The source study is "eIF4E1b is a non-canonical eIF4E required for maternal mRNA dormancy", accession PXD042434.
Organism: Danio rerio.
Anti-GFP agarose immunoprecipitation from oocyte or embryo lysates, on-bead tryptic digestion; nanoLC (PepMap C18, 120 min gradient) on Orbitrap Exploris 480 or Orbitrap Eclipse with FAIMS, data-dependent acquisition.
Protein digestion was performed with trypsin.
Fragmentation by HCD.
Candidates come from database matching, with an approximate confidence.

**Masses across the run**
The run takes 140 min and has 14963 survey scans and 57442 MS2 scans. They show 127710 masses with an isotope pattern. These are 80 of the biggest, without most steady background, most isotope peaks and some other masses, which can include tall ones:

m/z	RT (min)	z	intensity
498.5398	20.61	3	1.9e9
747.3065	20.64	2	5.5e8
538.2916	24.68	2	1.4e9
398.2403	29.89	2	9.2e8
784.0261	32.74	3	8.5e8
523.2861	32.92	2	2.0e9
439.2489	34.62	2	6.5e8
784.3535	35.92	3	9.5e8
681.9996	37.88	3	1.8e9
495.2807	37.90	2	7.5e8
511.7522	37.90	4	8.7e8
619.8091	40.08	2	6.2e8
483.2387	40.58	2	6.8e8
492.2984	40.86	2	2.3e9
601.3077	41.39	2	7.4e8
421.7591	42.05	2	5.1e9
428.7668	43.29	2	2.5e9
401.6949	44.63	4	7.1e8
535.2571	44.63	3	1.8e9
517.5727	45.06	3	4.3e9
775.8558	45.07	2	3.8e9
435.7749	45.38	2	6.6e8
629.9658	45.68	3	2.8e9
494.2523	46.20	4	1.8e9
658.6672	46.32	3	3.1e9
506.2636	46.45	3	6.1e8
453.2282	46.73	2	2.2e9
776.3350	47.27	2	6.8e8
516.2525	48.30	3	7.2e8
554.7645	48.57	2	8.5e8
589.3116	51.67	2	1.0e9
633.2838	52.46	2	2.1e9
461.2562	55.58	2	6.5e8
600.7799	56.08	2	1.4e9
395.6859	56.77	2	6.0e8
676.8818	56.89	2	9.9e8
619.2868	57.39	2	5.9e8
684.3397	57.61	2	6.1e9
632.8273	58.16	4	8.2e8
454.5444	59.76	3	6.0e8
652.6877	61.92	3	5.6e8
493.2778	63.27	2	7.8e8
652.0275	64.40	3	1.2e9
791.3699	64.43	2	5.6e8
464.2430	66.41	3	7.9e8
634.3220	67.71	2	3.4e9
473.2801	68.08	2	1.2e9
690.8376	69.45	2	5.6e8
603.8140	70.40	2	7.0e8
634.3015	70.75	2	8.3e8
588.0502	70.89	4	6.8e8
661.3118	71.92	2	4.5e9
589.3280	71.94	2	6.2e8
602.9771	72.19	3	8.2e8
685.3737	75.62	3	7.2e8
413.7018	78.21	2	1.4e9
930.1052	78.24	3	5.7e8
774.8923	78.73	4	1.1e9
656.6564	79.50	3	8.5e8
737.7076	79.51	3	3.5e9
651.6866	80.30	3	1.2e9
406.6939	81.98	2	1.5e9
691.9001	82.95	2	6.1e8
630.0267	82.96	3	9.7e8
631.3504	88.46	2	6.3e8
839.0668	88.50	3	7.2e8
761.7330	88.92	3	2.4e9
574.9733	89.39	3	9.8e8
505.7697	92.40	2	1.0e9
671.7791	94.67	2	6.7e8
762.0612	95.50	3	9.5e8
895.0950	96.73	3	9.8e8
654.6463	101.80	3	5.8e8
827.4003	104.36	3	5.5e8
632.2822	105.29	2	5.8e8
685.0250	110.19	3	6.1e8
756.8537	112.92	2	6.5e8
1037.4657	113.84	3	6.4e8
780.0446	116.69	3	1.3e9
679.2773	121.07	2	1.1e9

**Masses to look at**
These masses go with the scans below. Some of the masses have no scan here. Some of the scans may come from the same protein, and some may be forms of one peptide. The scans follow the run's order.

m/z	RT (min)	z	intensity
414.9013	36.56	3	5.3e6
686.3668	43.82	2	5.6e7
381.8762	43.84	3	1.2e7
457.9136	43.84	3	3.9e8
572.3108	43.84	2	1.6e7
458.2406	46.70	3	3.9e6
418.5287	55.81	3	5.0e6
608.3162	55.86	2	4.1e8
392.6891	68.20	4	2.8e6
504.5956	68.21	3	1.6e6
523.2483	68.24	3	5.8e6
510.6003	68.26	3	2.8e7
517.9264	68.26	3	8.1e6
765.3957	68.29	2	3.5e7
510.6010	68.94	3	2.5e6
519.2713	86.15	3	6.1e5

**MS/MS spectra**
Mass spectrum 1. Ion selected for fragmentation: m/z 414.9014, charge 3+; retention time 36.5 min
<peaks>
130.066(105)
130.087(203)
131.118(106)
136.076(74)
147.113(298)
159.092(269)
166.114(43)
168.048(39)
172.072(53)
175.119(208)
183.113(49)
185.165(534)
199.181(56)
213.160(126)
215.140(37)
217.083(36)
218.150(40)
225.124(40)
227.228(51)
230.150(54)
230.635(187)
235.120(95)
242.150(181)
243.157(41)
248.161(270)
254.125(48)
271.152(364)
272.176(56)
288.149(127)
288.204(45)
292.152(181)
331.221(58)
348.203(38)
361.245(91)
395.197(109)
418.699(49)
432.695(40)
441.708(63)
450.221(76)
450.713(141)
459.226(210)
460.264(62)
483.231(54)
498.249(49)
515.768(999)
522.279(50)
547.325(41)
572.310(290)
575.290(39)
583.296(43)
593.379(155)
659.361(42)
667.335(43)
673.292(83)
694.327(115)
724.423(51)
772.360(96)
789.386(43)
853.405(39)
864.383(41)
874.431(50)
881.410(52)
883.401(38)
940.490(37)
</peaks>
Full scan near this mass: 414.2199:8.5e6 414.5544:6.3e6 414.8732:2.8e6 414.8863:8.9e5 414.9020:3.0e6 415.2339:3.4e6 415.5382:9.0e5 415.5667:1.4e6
Interpretation: VILQVDDERR (good, 90%)
Source protein: Myosin-9 isoform X1 (myh9b, A0AC58J082)
Annotated peaks: 515.768 (y8^2+) | 185.165 (a2) | 572.310 (y9^2+) | 459.226 (y7^2+) | 175.119 (y1) | 230.635 (y3^2+) | 242.150 (internal-LQ) | 450.713 (y7-NH3^2+) | 288.149 (y4^2+) | 213.160 (b2) | 395.197 (y6^2+) | 772.360 (y6-NH3) | 673.292 (y5-NH3) | 450.221 (y7-H2O^2+) | 460.264 (y3) | 331.221 (y2) | 166.114 (y2^2+) | 789.386 (y6) | 575.290 (y4)

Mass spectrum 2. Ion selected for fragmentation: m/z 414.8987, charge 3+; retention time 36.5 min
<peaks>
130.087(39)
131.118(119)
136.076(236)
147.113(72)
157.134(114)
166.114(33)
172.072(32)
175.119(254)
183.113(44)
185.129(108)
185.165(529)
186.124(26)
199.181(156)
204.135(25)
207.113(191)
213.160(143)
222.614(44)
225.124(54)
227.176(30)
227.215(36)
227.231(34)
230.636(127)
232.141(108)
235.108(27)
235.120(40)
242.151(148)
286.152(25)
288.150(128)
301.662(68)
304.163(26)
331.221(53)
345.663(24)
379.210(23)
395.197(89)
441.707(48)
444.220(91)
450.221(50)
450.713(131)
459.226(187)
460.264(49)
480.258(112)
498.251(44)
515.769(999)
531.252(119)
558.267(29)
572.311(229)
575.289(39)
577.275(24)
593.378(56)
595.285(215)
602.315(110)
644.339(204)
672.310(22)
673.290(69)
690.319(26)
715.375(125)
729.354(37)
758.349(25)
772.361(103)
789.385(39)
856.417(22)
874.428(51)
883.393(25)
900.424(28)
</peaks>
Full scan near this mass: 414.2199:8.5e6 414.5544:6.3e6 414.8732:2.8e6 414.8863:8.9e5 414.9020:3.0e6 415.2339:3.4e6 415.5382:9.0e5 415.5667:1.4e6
Same precursor as scan 1 and at about the same time. Shared peaks include that scan's y3^2+, y4, y4^2+, y6, y6^2+, y7^2+, y8^2+ and y9^2+.
Interpretation: VILQVDDERR (firm, 99%)
Source protein: Myosin-9 isoform X1 (myh9b, A0AC58J082)
Annotated peaks: 515.769 (y8^2+) | 185.165 (a2) | 175.119 (y1) | 572.311 (y9^2+) | 459.226 (y7^2+) | 199.181 (internal-IL-CO) | 242.151 (internal-LQ) | 213.160 (b2) | 450.713 (y7-NH3^2+) | 288.150 (y4^2+) | 230.636 (y3^2+) | 772.361 (y6-NH3) | 395.197 (y6^2+) | 673.290 (y5-NH3) | 331.221 (y2) | 450.221 (y7-H2O^2+) | 460.264 (y3) | 789.385 (y6) | 575.289 (y4) | 166.114 (y2^2+) | 227.176 (internal-IL) | 558.267 (y4-NH3) | 900.424 (y7-NH3) | 690.319 (y5) | 286.152 (internal-ER) | 345.663 (y5^2+) | 672.310 (y5-H2O)

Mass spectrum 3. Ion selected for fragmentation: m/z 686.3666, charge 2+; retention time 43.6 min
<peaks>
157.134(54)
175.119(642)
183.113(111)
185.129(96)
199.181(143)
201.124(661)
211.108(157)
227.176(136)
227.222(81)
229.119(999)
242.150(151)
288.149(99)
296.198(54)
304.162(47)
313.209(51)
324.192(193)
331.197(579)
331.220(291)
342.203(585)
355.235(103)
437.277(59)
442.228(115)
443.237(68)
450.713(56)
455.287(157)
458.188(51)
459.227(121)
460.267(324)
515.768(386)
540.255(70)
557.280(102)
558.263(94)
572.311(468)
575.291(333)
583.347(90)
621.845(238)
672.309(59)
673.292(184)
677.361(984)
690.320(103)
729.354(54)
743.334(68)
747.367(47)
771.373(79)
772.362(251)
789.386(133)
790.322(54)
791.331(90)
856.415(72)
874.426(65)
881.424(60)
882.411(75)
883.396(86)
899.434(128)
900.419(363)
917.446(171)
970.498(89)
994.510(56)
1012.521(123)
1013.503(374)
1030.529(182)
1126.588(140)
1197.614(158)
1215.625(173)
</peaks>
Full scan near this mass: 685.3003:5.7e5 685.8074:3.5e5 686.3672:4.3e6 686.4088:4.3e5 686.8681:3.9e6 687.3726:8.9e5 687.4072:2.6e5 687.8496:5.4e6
Against scan 1, this peptide measures about 129.04 Da heavier. Shared peaks include scan 1's y1, y2, y3, y4, y6, y7^2+, y8^2+ and y9^2+. Moved by the same mass: scan 1's b2 to 342.203 (b3 here).
Interpretation: EVILQVDDERR (firm, 99%)
Source protein: Myosin-9 isoform X1 (myh9b, A0AC58J082)
Annotated peaks: 229.119 (b2) | 677.361 (parent-H2O^2+) | 201.124 (a2) | 175.119 (y1) | 342.203 (b3) | 572.311 (y9^2+) | 515.768 (y8^2+) | 1013.503 (y8-NH3) | 900.419 (y7-NH3) | 575.291 (y4) | 460.267 (y3) | 331.220 (y2) | 772.362 (y6-NH3) | 621.845 (y10^2+) | 324.192 (b3-H2O) | 673.292 (y5-NH3) | 1030.529 (y8) | 917.446 (y7) | 1197.614 (b10) | 211.108 (b2-H2O) | 455.287 (b4) | 242.150 (internal-LQ) | 199.181 (internal-IL-CO) | 1126.588 (y9-NH3) | 227.176 (internal-IL) | 789.386 (y6) | 899.434 (y7-H2O) | 1012.521 (y8-H2O) | 459.227 (y7^2+) | 355.235 (internal-ILQ) | 690.320 (y5) | 557.280 (y4-H2O) | 558.263 (y4-NH3) | 583.347 (b5) | 771.373 (y6-H2O) | 443.237 (y3-NH3) | 672.309 (y5-H2O) | 437.277 (b4-H2O) | 450.713 (y7-NH3^2+) | 458.188 (internal-QVDD) | 313.209 (y2-H2O)

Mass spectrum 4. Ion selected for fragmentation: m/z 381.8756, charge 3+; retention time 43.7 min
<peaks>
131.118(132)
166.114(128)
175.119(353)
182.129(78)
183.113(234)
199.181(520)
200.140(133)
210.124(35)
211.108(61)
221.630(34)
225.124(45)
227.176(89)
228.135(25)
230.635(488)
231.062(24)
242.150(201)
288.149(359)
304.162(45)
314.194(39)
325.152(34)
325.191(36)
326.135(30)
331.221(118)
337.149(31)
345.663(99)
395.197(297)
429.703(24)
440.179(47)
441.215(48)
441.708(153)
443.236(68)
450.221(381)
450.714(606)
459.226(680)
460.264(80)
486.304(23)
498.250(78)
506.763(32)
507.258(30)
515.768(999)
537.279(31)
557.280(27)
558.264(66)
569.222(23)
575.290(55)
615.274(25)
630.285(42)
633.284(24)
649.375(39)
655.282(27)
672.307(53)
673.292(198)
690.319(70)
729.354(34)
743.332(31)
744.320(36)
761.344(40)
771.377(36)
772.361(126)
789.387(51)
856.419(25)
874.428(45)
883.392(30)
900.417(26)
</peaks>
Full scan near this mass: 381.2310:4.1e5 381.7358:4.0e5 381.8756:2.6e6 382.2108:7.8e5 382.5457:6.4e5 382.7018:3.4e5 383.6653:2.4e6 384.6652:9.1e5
Against scan 2, this peptide measures about 99.07 Da lighter. The peaks in common include scan 2's y4, y4^2+, y5, y5^2+, y6, y6^2+, y7^2+ and y8^2+.
Interpretation: ILQVDDERR (firm, 99%)
Source protein: Myosin-9 isoform X1 (myh9b, A0AC58J082)
Annotated peaks: 515.768 (y8^2+) | 459.226 (y7^2+) | 450.714 (y7-NH3^2+) | 199.181 (a2) | 230.635 (y3^2+) | 450.221 (y7-H2O^2+) | 288.149 (y4^2+) | 175.119 (y1) | 395.197 (y6^2+) | 242.150 (internal-LQ) | 673.292 (y5-NH3) | 200.140 (internal-QV-CO) | 166.114 (y2^2+) | 772.361 (y6-NH3) | 331.221 (y2) | 345.663 (y5^2+) | 227.176 (b2) | 460.264 (y3) | 690.319 (y5) | 443.236 (y3-NH3) | 558.264 (y4-NH3) | 575.290 (y4) | 672.307 (y5-H2O) | 789.387 (y6) | 314.194 (y2-NH3) | 771.377 (y6-H2O) | 221.630 (y3-H2O^2+) | 506.763 (y8-H2O^2+) | 337.149 (y5-NH3^2+) | 507.258 (y8-NH3^2+) | 557.280 (y4-H2O) | 900.417 (y7-NH3) | 228.135 (internal-QV) | 231.062 (internal-DD)

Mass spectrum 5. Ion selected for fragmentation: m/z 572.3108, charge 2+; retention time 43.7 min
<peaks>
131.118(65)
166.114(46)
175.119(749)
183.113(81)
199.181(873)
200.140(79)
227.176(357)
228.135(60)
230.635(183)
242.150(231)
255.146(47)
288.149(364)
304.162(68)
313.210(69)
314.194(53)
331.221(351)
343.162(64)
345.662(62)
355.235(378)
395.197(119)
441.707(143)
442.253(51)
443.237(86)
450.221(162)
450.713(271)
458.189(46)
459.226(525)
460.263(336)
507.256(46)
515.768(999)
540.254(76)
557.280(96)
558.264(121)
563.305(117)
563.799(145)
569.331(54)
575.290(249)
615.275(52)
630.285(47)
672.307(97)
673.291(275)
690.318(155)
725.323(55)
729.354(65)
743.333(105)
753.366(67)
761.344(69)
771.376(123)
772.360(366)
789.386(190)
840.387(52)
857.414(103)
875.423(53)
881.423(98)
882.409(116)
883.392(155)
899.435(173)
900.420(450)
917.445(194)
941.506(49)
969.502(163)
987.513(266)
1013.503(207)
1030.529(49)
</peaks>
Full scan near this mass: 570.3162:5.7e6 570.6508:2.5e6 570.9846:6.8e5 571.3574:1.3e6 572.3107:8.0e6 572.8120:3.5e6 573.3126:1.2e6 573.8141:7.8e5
Same neutral mass as scan 4, in a different charge state and at about the same time. Shared peaks include that scan's y4, y4^2+, y5, y5^2+, y6, y6^2+, y7^2+ and y8^2+.
Interpretation: ILQVDDERR (firm, 99%)
Source protein: Myosin-9 isoform X1 (myh9b, A0AC58J082)
Annotated peaks: 515.768 (y8^2+) | 199.181 (a2) | 175.119 (y1) | 459.226 (y7^2+) | 900.420 (y7-NH3) | 355.235 (b3) | 772.360 (y6-NH3) | 288.149 (y4^2+) | 227.176 (b2) | 331.221 (y2) | 460.263 (y3) | 673.291 (y5-NH3) | 450.713 (y7-NH3^2+) | 575.290 (y4) | 242.150 (internal-LQ) | 1013.503 (y8-NH3) | 917.445 (y7) | 789.386 (y6) | 899.435 (y7-H2O) | 969.502 (b8) | 450.221 (y7-H2O^2+) | 690.318 (y5) | 563.799 (parent-NH3^2+) | 771.376 (y6-H2O) | 558.264 (y4-NH3) | 395.197 (y6^2+) | 563.305 (parent-H2O^2+) | 672.307 (y5-H2O) | 557.280 (y4-H2O) | 443.237 (y3-NH3) | 200.140 (internal-QV-CO) | 313.210 (y2-H2O) | 343.162 (internal-QVD) | 345.662 (y5^2+) | 228.135 (internal-QV) | 569.331 (b5) | 314.194 (y2-NH3) | 442.253 (y3-H2O) | 1030.529 (y8) | 941.506 (a8) | 458.189 (internal-QVDD) | 507.256 (y8-NH3^2+)

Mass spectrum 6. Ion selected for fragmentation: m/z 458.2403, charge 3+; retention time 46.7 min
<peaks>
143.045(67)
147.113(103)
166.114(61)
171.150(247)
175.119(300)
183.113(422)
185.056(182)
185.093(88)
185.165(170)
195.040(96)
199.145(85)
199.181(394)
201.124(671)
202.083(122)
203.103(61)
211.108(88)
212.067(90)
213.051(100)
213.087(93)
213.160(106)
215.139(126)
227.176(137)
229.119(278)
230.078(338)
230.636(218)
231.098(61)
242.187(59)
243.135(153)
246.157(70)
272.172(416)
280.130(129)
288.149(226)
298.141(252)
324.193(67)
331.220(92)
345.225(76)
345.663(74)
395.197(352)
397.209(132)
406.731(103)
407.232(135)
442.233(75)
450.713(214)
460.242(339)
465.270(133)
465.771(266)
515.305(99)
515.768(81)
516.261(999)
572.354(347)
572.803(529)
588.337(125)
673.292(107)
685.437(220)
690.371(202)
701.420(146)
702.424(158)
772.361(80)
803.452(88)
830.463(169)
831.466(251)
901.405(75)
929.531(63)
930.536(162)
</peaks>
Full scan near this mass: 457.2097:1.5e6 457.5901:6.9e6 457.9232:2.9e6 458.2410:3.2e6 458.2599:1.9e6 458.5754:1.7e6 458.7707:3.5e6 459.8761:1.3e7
Relative to scan 3, the neutral mass is about 0.98 Da heavier. Shared peaks include scan 3's b2, y1 and y2. Moved by the same mass, divided by the ion's charge: scan 3's y8^2+ to 516.261, y9^2+ to 572.803.
Interpretation: EVILQ(deam)VDDERR (firm, 99%)
Source protein: Myosin-9 isoform X1 (myh9b, A0AC58J082)
Annotated peaks: 516.261 (y8^2+) | 201.124 (a2) | 572.803 (y9^2+) | 395.197 (y6^2+) | 175.119 (y1) | 229.119 (b2) | 288.149 (y4^2+) | 230.636 (y3^2+) | 450.713 (y7-H2O^2+) | 673.292 (y5-NH3) | 331.220 (y2) | 211.108 (b2-H2O) | 772.361 (y6-NH3) | 901.405 (y7-NH3) | 345.663 (y5^2+) | 324.193 (b3-H2O) | 166.114 (y2^2+)

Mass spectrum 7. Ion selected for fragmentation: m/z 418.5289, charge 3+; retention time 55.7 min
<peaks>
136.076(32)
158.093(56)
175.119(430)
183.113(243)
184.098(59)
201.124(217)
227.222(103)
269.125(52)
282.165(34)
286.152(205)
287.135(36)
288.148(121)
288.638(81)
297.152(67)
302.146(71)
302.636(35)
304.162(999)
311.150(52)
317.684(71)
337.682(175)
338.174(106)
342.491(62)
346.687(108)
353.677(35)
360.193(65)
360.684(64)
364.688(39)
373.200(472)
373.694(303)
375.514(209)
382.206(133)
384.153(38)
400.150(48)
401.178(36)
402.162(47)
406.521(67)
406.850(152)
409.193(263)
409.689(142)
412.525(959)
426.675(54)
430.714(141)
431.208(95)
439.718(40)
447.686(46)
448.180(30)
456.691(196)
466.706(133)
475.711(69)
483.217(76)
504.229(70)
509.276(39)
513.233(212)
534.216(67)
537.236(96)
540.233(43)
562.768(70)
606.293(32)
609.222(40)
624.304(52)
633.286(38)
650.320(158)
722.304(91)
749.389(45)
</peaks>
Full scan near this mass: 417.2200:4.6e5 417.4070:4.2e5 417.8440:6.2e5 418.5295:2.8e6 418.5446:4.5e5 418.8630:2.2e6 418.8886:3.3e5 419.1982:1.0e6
Interpretation: no confident match

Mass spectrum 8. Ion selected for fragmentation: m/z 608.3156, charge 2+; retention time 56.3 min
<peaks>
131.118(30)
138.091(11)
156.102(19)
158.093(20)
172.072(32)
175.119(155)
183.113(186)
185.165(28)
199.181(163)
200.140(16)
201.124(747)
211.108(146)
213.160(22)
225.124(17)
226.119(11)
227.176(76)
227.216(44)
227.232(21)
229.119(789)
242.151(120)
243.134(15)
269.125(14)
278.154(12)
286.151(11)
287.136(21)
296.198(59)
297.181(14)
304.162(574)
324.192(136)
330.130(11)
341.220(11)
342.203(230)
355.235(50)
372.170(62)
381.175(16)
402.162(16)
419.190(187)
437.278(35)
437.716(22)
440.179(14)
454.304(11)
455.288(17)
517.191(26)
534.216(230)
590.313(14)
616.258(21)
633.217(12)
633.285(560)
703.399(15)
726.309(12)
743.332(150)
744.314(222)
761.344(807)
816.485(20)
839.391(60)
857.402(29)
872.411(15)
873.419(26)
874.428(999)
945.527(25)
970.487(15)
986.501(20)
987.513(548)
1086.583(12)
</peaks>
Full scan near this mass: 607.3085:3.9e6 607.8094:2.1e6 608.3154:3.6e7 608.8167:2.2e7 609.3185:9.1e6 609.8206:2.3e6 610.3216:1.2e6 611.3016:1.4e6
Relative to scan 3, this peptide measures about 156.10 Da lighter. The peaks in common include that scan's b2, b3, b4 and y1. Shifted by that mass: that scan's y3 to 304.162 (y2 here), y4 to 419.190 (y3 here), y5 to 534.216 (y4 here), y6 to 633.285 (y5 here), y7 to 761.344 (y6 here).
Interpretation: EVILQVDDER (firm, 99%)
Source protein: Myosin-9 isoform X1 (myh9b, A0AC58J082)
Annotated peaks: 874.428 (y7) | 761.344 (y6) | 229.119 (b2) | 201.124 (a2) | 304.162 (y2) | 633.285 (y5) | 987.513 (y8) | 342.203 (b3) | 534.216 (y4) | 744.314 (y6-NH3) | 419.190 (y3) | 199.181 (internal-IL-CO) | 175.119 (y1) | 743.332 (y6-H2O) | 211.108 (b2-H2O) | 324.192 (b3-H2O) | 242.151 (internal-LQ) | 227.176 (internal-IL) | 372.170 (y6-H2O^2+) | 355.235 (internal-ILQ) | 437.278 (b4-H2O) | 857.402 (y7-NH3) | 185.165 (internal-VI-CO) | 517.191 (y4-NH3) | 213.160 (internal-VI) | 437.716 (y7^2+) | 287.136 (y2-NH3) | 616.258 (y5-NH3) | 158.093 (y1-NH3) | 455.288 (b4) | 402.162 (y3-NH3) | 381.175 (y6^2+) | 970.487 (y8-NH3) | 1086.583 (y9) | 341.220 (internal-LQV) | 454.304 (internal-VILQ) | 330.130 (internal-VDD) | 286.151 (y2-H2O)

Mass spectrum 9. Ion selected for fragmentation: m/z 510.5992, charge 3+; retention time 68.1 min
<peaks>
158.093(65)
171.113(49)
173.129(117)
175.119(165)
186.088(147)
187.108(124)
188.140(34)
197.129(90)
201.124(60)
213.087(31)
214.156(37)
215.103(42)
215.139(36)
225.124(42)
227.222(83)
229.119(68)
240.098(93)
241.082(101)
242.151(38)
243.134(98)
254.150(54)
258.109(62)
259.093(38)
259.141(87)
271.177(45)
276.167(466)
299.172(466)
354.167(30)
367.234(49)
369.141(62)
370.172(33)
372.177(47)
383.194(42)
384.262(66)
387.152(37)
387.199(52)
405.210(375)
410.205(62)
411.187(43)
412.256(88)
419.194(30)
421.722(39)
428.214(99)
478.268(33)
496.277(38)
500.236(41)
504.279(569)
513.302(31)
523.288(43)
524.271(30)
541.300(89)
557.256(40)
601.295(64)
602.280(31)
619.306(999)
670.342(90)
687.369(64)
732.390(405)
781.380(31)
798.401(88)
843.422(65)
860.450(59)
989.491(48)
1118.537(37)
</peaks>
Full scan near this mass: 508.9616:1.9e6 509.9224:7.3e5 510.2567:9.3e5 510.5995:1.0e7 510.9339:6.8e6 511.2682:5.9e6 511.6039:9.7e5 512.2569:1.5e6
Interpretation: IGQLEEQLDVETR (firm, 99%)
Source protein: Myosin-9 isoform X1 (myh9b, A0AC58J082)
Annotated peaks: 619.306 (y5) | 504.279 (y4) | 276.167 (y2) | 299.172 (b3) | 732.390 (y6) | 405.210 (y3) | 175.119 (y1) | 186.088 (internal-GQ) | 187.108 (internal-DV-CO) | 241.082 (internal-EE-H2O) | 428.214 (internal-GQLE) | 243.134 (internal-LE) | 240.098 (internal-EQ-H2O) | 670.342 (b6) | 541.300 (b5) | 798.401 (b7) | 412.256 (b4) | 259.141 (y2-NH3) | 229.119 (internal-LD) | 384.262 (a4) | 843.422 (y7-NH3) | 158.093 (y1-NH3) | 601.295 (y5-H2O) | 258.109 (internal-EQ) | 369.141 (internal-EEQ-H2O) | 201.124 (internal-LD-CO) | 860.450 (y7) | 387.199 (y3-H2O) | 171.113 (b2) | 989.491 (y8) | 372.177 (internal-LEE) | 271.177 (a3) | 523.288 (b5-H2O) | 225.124 (internal-LE-H2O) | 215.103 (internal-DV) | 500.236 (internal-QLEE) | 421.722 (y7-H2O^2+) | 242.151 (internal-QL) | 259.093 (internal-EE) | 387.152 (internal-EEQ) | 1118.537 (y9) | 214.156 (internal-QL-CO) | 215.139 (internal-LE-CO) | 781.380 (b7-NH3) | 513.302 (a5) | 602.280 (y5-NH3) | 354.167 (internal-LEE-H2O) | 524.271 (b5-NH3)

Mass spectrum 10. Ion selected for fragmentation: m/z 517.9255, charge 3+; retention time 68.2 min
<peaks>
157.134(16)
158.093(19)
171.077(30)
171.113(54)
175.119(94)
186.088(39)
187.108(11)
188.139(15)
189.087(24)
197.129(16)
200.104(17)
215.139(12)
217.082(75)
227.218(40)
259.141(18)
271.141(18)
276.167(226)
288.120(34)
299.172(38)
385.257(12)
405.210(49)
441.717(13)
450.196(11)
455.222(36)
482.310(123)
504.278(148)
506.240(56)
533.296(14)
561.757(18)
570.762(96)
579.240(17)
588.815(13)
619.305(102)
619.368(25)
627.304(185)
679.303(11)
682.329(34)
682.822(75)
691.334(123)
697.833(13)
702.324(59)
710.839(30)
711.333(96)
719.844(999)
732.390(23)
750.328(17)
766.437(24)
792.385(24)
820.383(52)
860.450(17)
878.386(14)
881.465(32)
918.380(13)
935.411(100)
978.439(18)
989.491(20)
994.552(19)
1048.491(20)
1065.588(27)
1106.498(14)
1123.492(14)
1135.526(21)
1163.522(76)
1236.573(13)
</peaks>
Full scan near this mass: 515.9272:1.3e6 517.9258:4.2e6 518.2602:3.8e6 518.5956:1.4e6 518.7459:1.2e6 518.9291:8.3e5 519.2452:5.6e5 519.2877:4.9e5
Compared with scan 9, this peptide measures about 21.98 Da heavier. Recurring here: that scan's y1, y2, y3, y4, y5, y6, y7 and y8. Shifted by that mass: scan 9's b7 to 820.383.
Interpretation: IGQLEEQLDVETR with a sodium ion in place of a proton (+21.982 Da) (unlocalised) (good, 90%)
Source protein: Myosin-9 isoform X1 (myh9b, A0AC58J082)
Annotated peaks: 719.844 (y12^2+) | 276.167 (y2) | 627.304 (y10^2+) | 504.278 (y4) | 691.334 (y11^2+) | 619.305 (y5) | 711.333 (y12-NH3^2+) | 570.762 (y9^2+) | 175.119 (y1) | 682.822 (y11-NH3^2+) | 171.113 (b2) | 820.383 (b7) | 405.210 (y3) | 186.088 (internal-GQ) | 299.172 (b3) | 682.329 (y11-H2O^2+) | 710.839 (y12-H2O^2+) | 792.385 (a7) | 732.390 (y6) | 989.491 (y8) | 1048.491 (b9) | 158.093 (y1-NH3) | 561.757 (y9-H2O^2+) | 259.141 (y2-NH3) | 860.450 (y7) | 1123.492 (y9-NH3) | 1236.573 (y10-NH3) | 450.196 (internal-GQLE(na))

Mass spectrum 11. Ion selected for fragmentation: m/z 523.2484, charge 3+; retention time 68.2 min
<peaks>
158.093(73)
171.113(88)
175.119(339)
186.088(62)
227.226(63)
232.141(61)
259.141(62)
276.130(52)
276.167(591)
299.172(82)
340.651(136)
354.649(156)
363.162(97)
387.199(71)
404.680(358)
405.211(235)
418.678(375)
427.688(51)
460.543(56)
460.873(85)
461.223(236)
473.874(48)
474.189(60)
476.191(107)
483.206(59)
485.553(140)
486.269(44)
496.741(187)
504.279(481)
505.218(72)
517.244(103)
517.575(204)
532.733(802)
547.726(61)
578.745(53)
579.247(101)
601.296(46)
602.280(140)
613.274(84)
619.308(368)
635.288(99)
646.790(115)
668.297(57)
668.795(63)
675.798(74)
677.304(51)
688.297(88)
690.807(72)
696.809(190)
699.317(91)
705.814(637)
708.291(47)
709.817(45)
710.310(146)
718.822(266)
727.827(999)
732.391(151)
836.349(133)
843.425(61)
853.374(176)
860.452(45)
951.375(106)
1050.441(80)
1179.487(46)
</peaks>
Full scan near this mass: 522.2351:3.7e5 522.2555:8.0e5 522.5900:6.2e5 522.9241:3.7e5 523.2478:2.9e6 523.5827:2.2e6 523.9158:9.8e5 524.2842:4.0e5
Relative to scan 9, this peptide measures about 37.95 Da heavier. Shared peaks include scan 9's b3, y1, y2, y3, y4, y5, y6 and y7. Moved by the same mass: that scan's b5 to 579.247, b6 to 708.291, b7 to 836.349.
Interpretation: IGQLEEQLDVETR with a calcium ion in place of two protons (+37.947 Da); the site is not settled (good, 90%)
Source protein: Myosin-9 isoform X1 (myh9b, A0AC58J082)
Annotated peaks: 727.827 (y12^2+) | 276.167 (y2) | 504.279 (y4) | 619.308 (y5) | 175.119 (y1) | 718.822 (y12-H2O^2+) | 405.211 (y3) | 517.575 (parent-NH3^3+) | 732.391 (y6) | 602.280 (y5-NH3) | 485.553 (y12^3+) | 836.349 (b7) | 517.244 (parent-H2O^3+) | 579.247 (b5) | 635.288 (y10^2+) | 699.317 (y11^2+) | 171.113 (b2) | 299.172 (b3) | 158.093 (y1-NH3) | 690.807 (y11-NH3^2+) | 387.199 (y3-H2O) | 186.088 (internal-GQ) | 259.141 (y2-NH3) | 843.425 (y7-NH3) | 578.745 (y9^2+) | 708.291 (b6) | 601.296 (y5-H2O) | 860.452 (y7) | 486.269 (y4-H2O)

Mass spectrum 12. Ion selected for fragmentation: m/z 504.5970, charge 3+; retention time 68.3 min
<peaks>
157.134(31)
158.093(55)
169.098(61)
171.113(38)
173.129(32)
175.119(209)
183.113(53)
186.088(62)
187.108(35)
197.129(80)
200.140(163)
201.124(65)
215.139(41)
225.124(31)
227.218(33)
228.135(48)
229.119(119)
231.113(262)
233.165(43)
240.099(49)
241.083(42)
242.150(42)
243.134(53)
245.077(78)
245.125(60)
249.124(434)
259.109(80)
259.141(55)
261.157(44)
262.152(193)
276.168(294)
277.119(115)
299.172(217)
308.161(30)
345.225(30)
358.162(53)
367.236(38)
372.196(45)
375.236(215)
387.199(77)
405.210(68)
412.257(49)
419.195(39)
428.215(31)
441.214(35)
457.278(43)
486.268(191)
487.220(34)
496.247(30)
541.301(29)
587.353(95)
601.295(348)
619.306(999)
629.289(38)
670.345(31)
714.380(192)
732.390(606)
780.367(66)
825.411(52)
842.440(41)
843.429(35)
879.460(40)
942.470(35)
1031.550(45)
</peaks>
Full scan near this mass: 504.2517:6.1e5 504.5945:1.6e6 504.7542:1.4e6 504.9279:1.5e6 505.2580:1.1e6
Interpretation: no peptide assigned

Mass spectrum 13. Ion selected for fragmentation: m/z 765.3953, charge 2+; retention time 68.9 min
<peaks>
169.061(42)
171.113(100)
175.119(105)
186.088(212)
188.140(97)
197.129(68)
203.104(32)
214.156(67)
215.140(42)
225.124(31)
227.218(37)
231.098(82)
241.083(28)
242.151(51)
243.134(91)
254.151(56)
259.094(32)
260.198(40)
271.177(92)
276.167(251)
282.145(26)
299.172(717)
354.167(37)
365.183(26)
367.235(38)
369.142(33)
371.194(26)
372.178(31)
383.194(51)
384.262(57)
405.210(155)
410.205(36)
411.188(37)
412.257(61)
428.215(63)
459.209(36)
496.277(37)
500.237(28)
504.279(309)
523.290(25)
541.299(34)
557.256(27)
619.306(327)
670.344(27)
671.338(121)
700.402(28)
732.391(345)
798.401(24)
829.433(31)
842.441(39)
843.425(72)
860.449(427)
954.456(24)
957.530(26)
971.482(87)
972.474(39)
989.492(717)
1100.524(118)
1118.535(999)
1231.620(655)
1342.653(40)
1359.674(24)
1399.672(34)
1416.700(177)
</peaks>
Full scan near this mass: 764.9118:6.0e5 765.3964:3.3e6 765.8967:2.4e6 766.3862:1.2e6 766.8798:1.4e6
Same neutral mass as scan 9, in a different charge state. Shared peaks include scan 9's y2, y3, y4, y5, y6, y7, y8 and y9.
Interpretation: IGQLEEQLDVETR (firm, 99%)
Source protein: Myosin-9 isoform X1 (myh9b, A0AC58J082)
Annotated peaks: 1118.535 (y9) | 989.492 (y8) | 299.172 (b3) | 1231.620 (y10) | 860.449 (y7) | 732.391 (y6) | 619.306 (y5) | 504.279 (y4) | 276.167 (y2) | 186.088 (internal-GQ) | 1416.700 (y12) | 405.210 (y3) | 671.338 (y11-H2O^2+) | 1100.524 (y9-H2O) | 175.119 (y1) | 171.113 (b2) | 271.177 (a3) | 243.134 (internal-LE) | 971.482 (y8-H2O) | 231.098 (internal-ET) | 843.425 (y7-NH3) | 214.156 (internal-QL-CO) | 428.215 (internal-GQLE) | 412.257 (b4) | 384.262 (a4) | 242.151 (internal-QL) | 215.140 (internal-LE-CO) | 1342.653 (y11-NH3) | 842.441 (y7-H2O) | 972.474 (y8-NH3) | 354.167 (internal-LEE-H2O) | 541.299 (b5) | 1399.672 (y12-NH3) | 259.094 (internal-EE) | 203.104 (internal-ET-CO) | 225.124 (internal-LE-H2O) | 372.178 (internal-LEE) | 241.083 (internal-EE-H2O) | 500.237 (internal-QLEE) | 670.344 (b6) | 282.145 (b3-NH3) | 371.194 (internal-QLE) | 523.290 (b5-H2O) | 798.401 (b7) | 1359.674 (y11)

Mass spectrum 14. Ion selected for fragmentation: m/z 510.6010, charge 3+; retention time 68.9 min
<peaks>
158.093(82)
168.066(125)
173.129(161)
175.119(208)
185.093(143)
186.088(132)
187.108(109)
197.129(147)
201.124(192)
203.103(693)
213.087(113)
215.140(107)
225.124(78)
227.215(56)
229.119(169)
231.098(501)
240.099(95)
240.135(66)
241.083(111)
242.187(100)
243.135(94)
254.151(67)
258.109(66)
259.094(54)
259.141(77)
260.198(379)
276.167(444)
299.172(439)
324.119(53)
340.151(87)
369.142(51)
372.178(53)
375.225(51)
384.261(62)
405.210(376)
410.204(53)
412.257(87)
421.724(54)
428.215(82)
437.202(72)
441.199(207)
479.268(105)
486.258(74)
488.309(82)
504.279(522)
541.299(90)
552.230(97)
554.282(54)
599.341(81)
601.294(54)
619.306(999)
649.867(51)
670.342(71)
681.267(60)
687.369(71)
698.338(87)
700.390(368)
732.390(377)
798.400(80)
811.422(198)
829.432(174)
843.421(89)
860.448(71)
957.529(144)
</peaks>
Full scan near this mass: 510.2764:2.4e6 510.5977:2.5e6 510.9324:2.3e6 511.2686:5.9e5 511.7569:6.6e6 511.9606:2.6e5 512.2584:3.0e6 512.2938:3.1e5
Same neutral mass as scan 13, at another charge and at about the same time. Recurring here: that scan's b7, y1, y2, y3, y4, y5, y6 and y7.
Interpretation: IGQLEEQLDVETR (firm, 99%)
Source protein: Myosin-9 isoform X1 (myh9b, A0AC58J082)
Annotated peaks: 619.306 (y5) | 203.103 (internal-ET-CO) | 504.279 (y4) | 231.098 (internal-ET) | 276.167 (y2) | 299.172 (b3) | 732.390 (y6) | 405.210 (y3) | 175.119 (y1) | 201.124 (internal-LD-CO) | 229.119 (internal-LD) | 186.088 (internal-GQ) | 213.087 (internal-ET-H2O) | 241.083 (internal-EE-H2O) | 215.140 (internal-LE-CO) | 240.099 (internal-EQ-H2O) | 243.135 (internal-LE) | 541.299 (b5) | 843.421 (y7-NH3) | 412.257 (b4) | 428.215 (internal-GQLE) | 158.093 (y1-NH3) | 798.400 (b7) | 225.124 (internal-LE-H2O) | 259.141 (y2-NH3) | 860.448 (y7) | 670.342 (b6) | 258.109 (internal-EQ) | 384.261 (a4) | 421.724 (y7-H2O^2+) | 601.294 (y5-H2O) | 259.094 (internal-EE) | 372.178 (internal-LEE)

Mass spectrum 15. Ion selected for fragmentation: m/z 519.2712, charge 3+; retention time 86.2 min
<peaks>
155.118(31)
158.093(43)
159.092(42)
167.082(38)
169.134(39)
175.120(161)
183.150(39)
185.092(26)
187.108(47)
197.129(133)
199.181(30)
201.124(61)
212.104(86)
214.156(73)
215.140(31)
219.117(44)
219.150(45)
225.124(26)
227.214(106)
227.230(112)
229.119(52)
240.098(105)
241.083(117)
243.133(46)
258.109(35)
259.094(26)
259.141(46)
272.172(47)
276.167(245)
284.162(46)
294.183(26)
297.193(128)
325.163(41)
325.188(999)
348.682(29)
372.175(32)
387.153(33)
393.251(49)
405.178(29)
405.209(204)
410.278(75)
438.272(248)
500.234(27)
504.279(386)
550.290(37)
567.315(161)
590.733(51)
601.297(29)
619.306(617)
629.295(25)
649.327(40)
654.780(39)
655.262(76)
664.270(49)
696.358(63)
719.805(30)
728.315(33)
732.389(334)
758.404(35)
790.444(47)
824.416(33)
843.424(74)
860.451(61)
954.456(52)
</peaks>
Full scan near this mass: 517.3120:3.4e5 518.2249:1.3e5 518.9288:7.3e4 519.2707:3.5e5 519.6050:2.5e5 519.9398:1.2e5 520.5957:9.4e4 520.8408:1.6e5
Relative to scan 14, the neutral mass is about 26.01 Da heavier. The peaks in common include scan 14's y1, y2, y3, y4, y5, y6 and y7. Shifted by that mass: that scan's b3 to 325.188, b4 to 438.272, b5 to 567.315, b6 to 696.358, b7 to 824.416.
Interpretation: (+26)-IGQLEEQLDVETR (good, 90%)
Source protein: Myosin-9 isoform X1 (myh9b, A0AC58J082)
Annotated peaks: 325.188 (b3) | 619.306 (y5) | 504.279 (y4) | 732.389 (y6) | 438.272 (b4) | 276.167 (y2) | 405.209 (y3) | 175.120 (y1) | 567.315 (b5) | 197.129 (b2) | 297.193 (a3) | 241.083 (internal-EE-H2O) | 240.098 (internal-EQ-H2O) | 410.278 (a4) | 843.424 (y7-NH3) | 696.358 (b6) | 201.124 (internal-LD-CO) | 860.451 (y7) | 229.119 (internal-LD) | 259.141 (y2-NH3) | 243.133 (internal-LE) | 158.093 (y1-NH3) | 169.134 (a2) | 550.290 (b5-NH3) | 258.109 (internal-EQ) | 824.416 (b7) | 387.153 (internal-EEQ) | 372.175 (internal-LEE) | 215.140 (internal-LE-CO) | 601.297 (y5-H2O) | 500.234 (internal-QLEE) | 259.094 (internal-EE) | 225.124 (internal-LE-H2O)

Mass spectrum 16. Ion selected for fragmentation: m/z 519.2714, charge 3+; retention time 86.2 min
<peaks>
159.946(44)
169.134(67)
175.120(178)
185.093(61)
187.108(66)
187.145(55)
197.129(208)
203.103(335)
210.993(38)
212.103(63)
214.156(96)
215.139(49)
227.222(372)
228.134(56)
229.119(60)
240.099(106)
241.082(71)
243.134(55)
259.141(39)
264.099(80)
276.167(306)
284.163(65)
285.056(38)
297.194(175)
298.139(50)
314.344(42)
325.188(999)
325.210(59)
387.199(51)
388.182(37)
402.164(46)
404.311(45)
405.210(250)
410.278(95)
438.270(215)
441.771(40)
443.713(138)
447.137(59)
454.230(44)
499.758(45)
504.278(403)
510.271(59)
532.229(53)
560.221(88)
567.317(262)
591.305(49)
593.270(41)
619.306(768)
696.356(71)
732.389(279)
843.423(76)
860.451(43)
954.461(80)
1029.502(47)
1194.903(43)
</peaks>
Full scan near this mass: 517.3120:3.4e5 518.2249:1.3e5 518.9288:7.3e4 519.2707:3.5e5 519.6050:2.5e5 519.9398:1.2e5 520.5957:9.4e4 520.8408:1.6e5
Same precursor as scan 15 and at about the same time. Shared peaks include that scan's b6, y1, y2, y3, y4, y5, y6 and y7.
Interpretation: (+26)-IGQLEEQLDVETR (good, 90%)
Source protein: Myosin-9 isoform X1 (myh9b, A0AC58J082)
Annotated peaks: 325.188 (b3) | 619.306 (y5) | 504.278 (y4) | 276.167 (y2) | 732.389 (y6) | 567.317 (b5) | 405.210 (y3) | 438.270 (b4) | 197.129 (b2) | 175.120 (y1) | 297.194 (a3) | 410.278 (a4) | 843.423 (y7-NH3) | 696.356 (b6) | 169.134 (a2) | 229.119 (internal-LD) | 243.134 (internal-LE) | 387.199 (y3-H2O) | 215.139 (internal-LE-CO) | 860.451 (y7) | 259.141 (y2-NH3) | 388.182 (y3-NH3)

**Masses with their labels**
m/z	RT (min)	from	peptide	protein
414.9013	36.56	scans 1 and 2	VILQVDDERR	myh9b
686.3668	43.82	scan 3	EVILQVDDERR	myh9b
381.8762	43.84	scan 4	ILQVDDERR	myh9b
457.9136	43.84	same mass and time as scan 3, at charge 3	EVILQVDDERR	myh9b
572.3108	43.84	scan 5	ILQVDDERR	myh9b
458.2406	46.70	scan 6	EVILQ(deam)VDDERR	myh9b
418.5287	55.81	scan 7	not assigned	-
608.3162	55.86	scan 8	EVILQVDDER	myh9b
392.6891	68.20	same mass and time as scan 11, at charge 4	IGQLEEQLDVETR and a calcium ion in place of two protons (+37.947 Da), position not fixed by the fragments	myh9b
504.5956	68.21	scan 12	not assigned	-
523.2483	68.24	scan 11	IGQLEEQLDVETR + a calcium ion in place of two protons (+37.947 Da) (site open)	myh9b
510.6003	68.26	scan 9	IGQLEEQLDVETR	myh9b
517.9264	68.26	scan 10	IGQLEEQLDVETR plus a sodium ion in place of a proton (+21.982 Da), site not determined	myh9b
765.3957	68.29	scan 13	IGQLEEQLDVETR	myh9b
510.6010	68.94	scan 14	IGQLEEQLDVETR	myh9b
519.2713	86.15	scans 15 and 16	(+26)-IGQLEEQLDVETR	myh9b

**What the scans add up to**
- Scans 1, 2, 3, 4, 5, 6, 8, 9, 10, 11, 13, 14, 15 and 16: 5 peptides of Myosin-9 isoform X1 (myh9b, A0AC58J082). These scans cover residues 1819-1831 and 1849-1859 of its 1960 residues.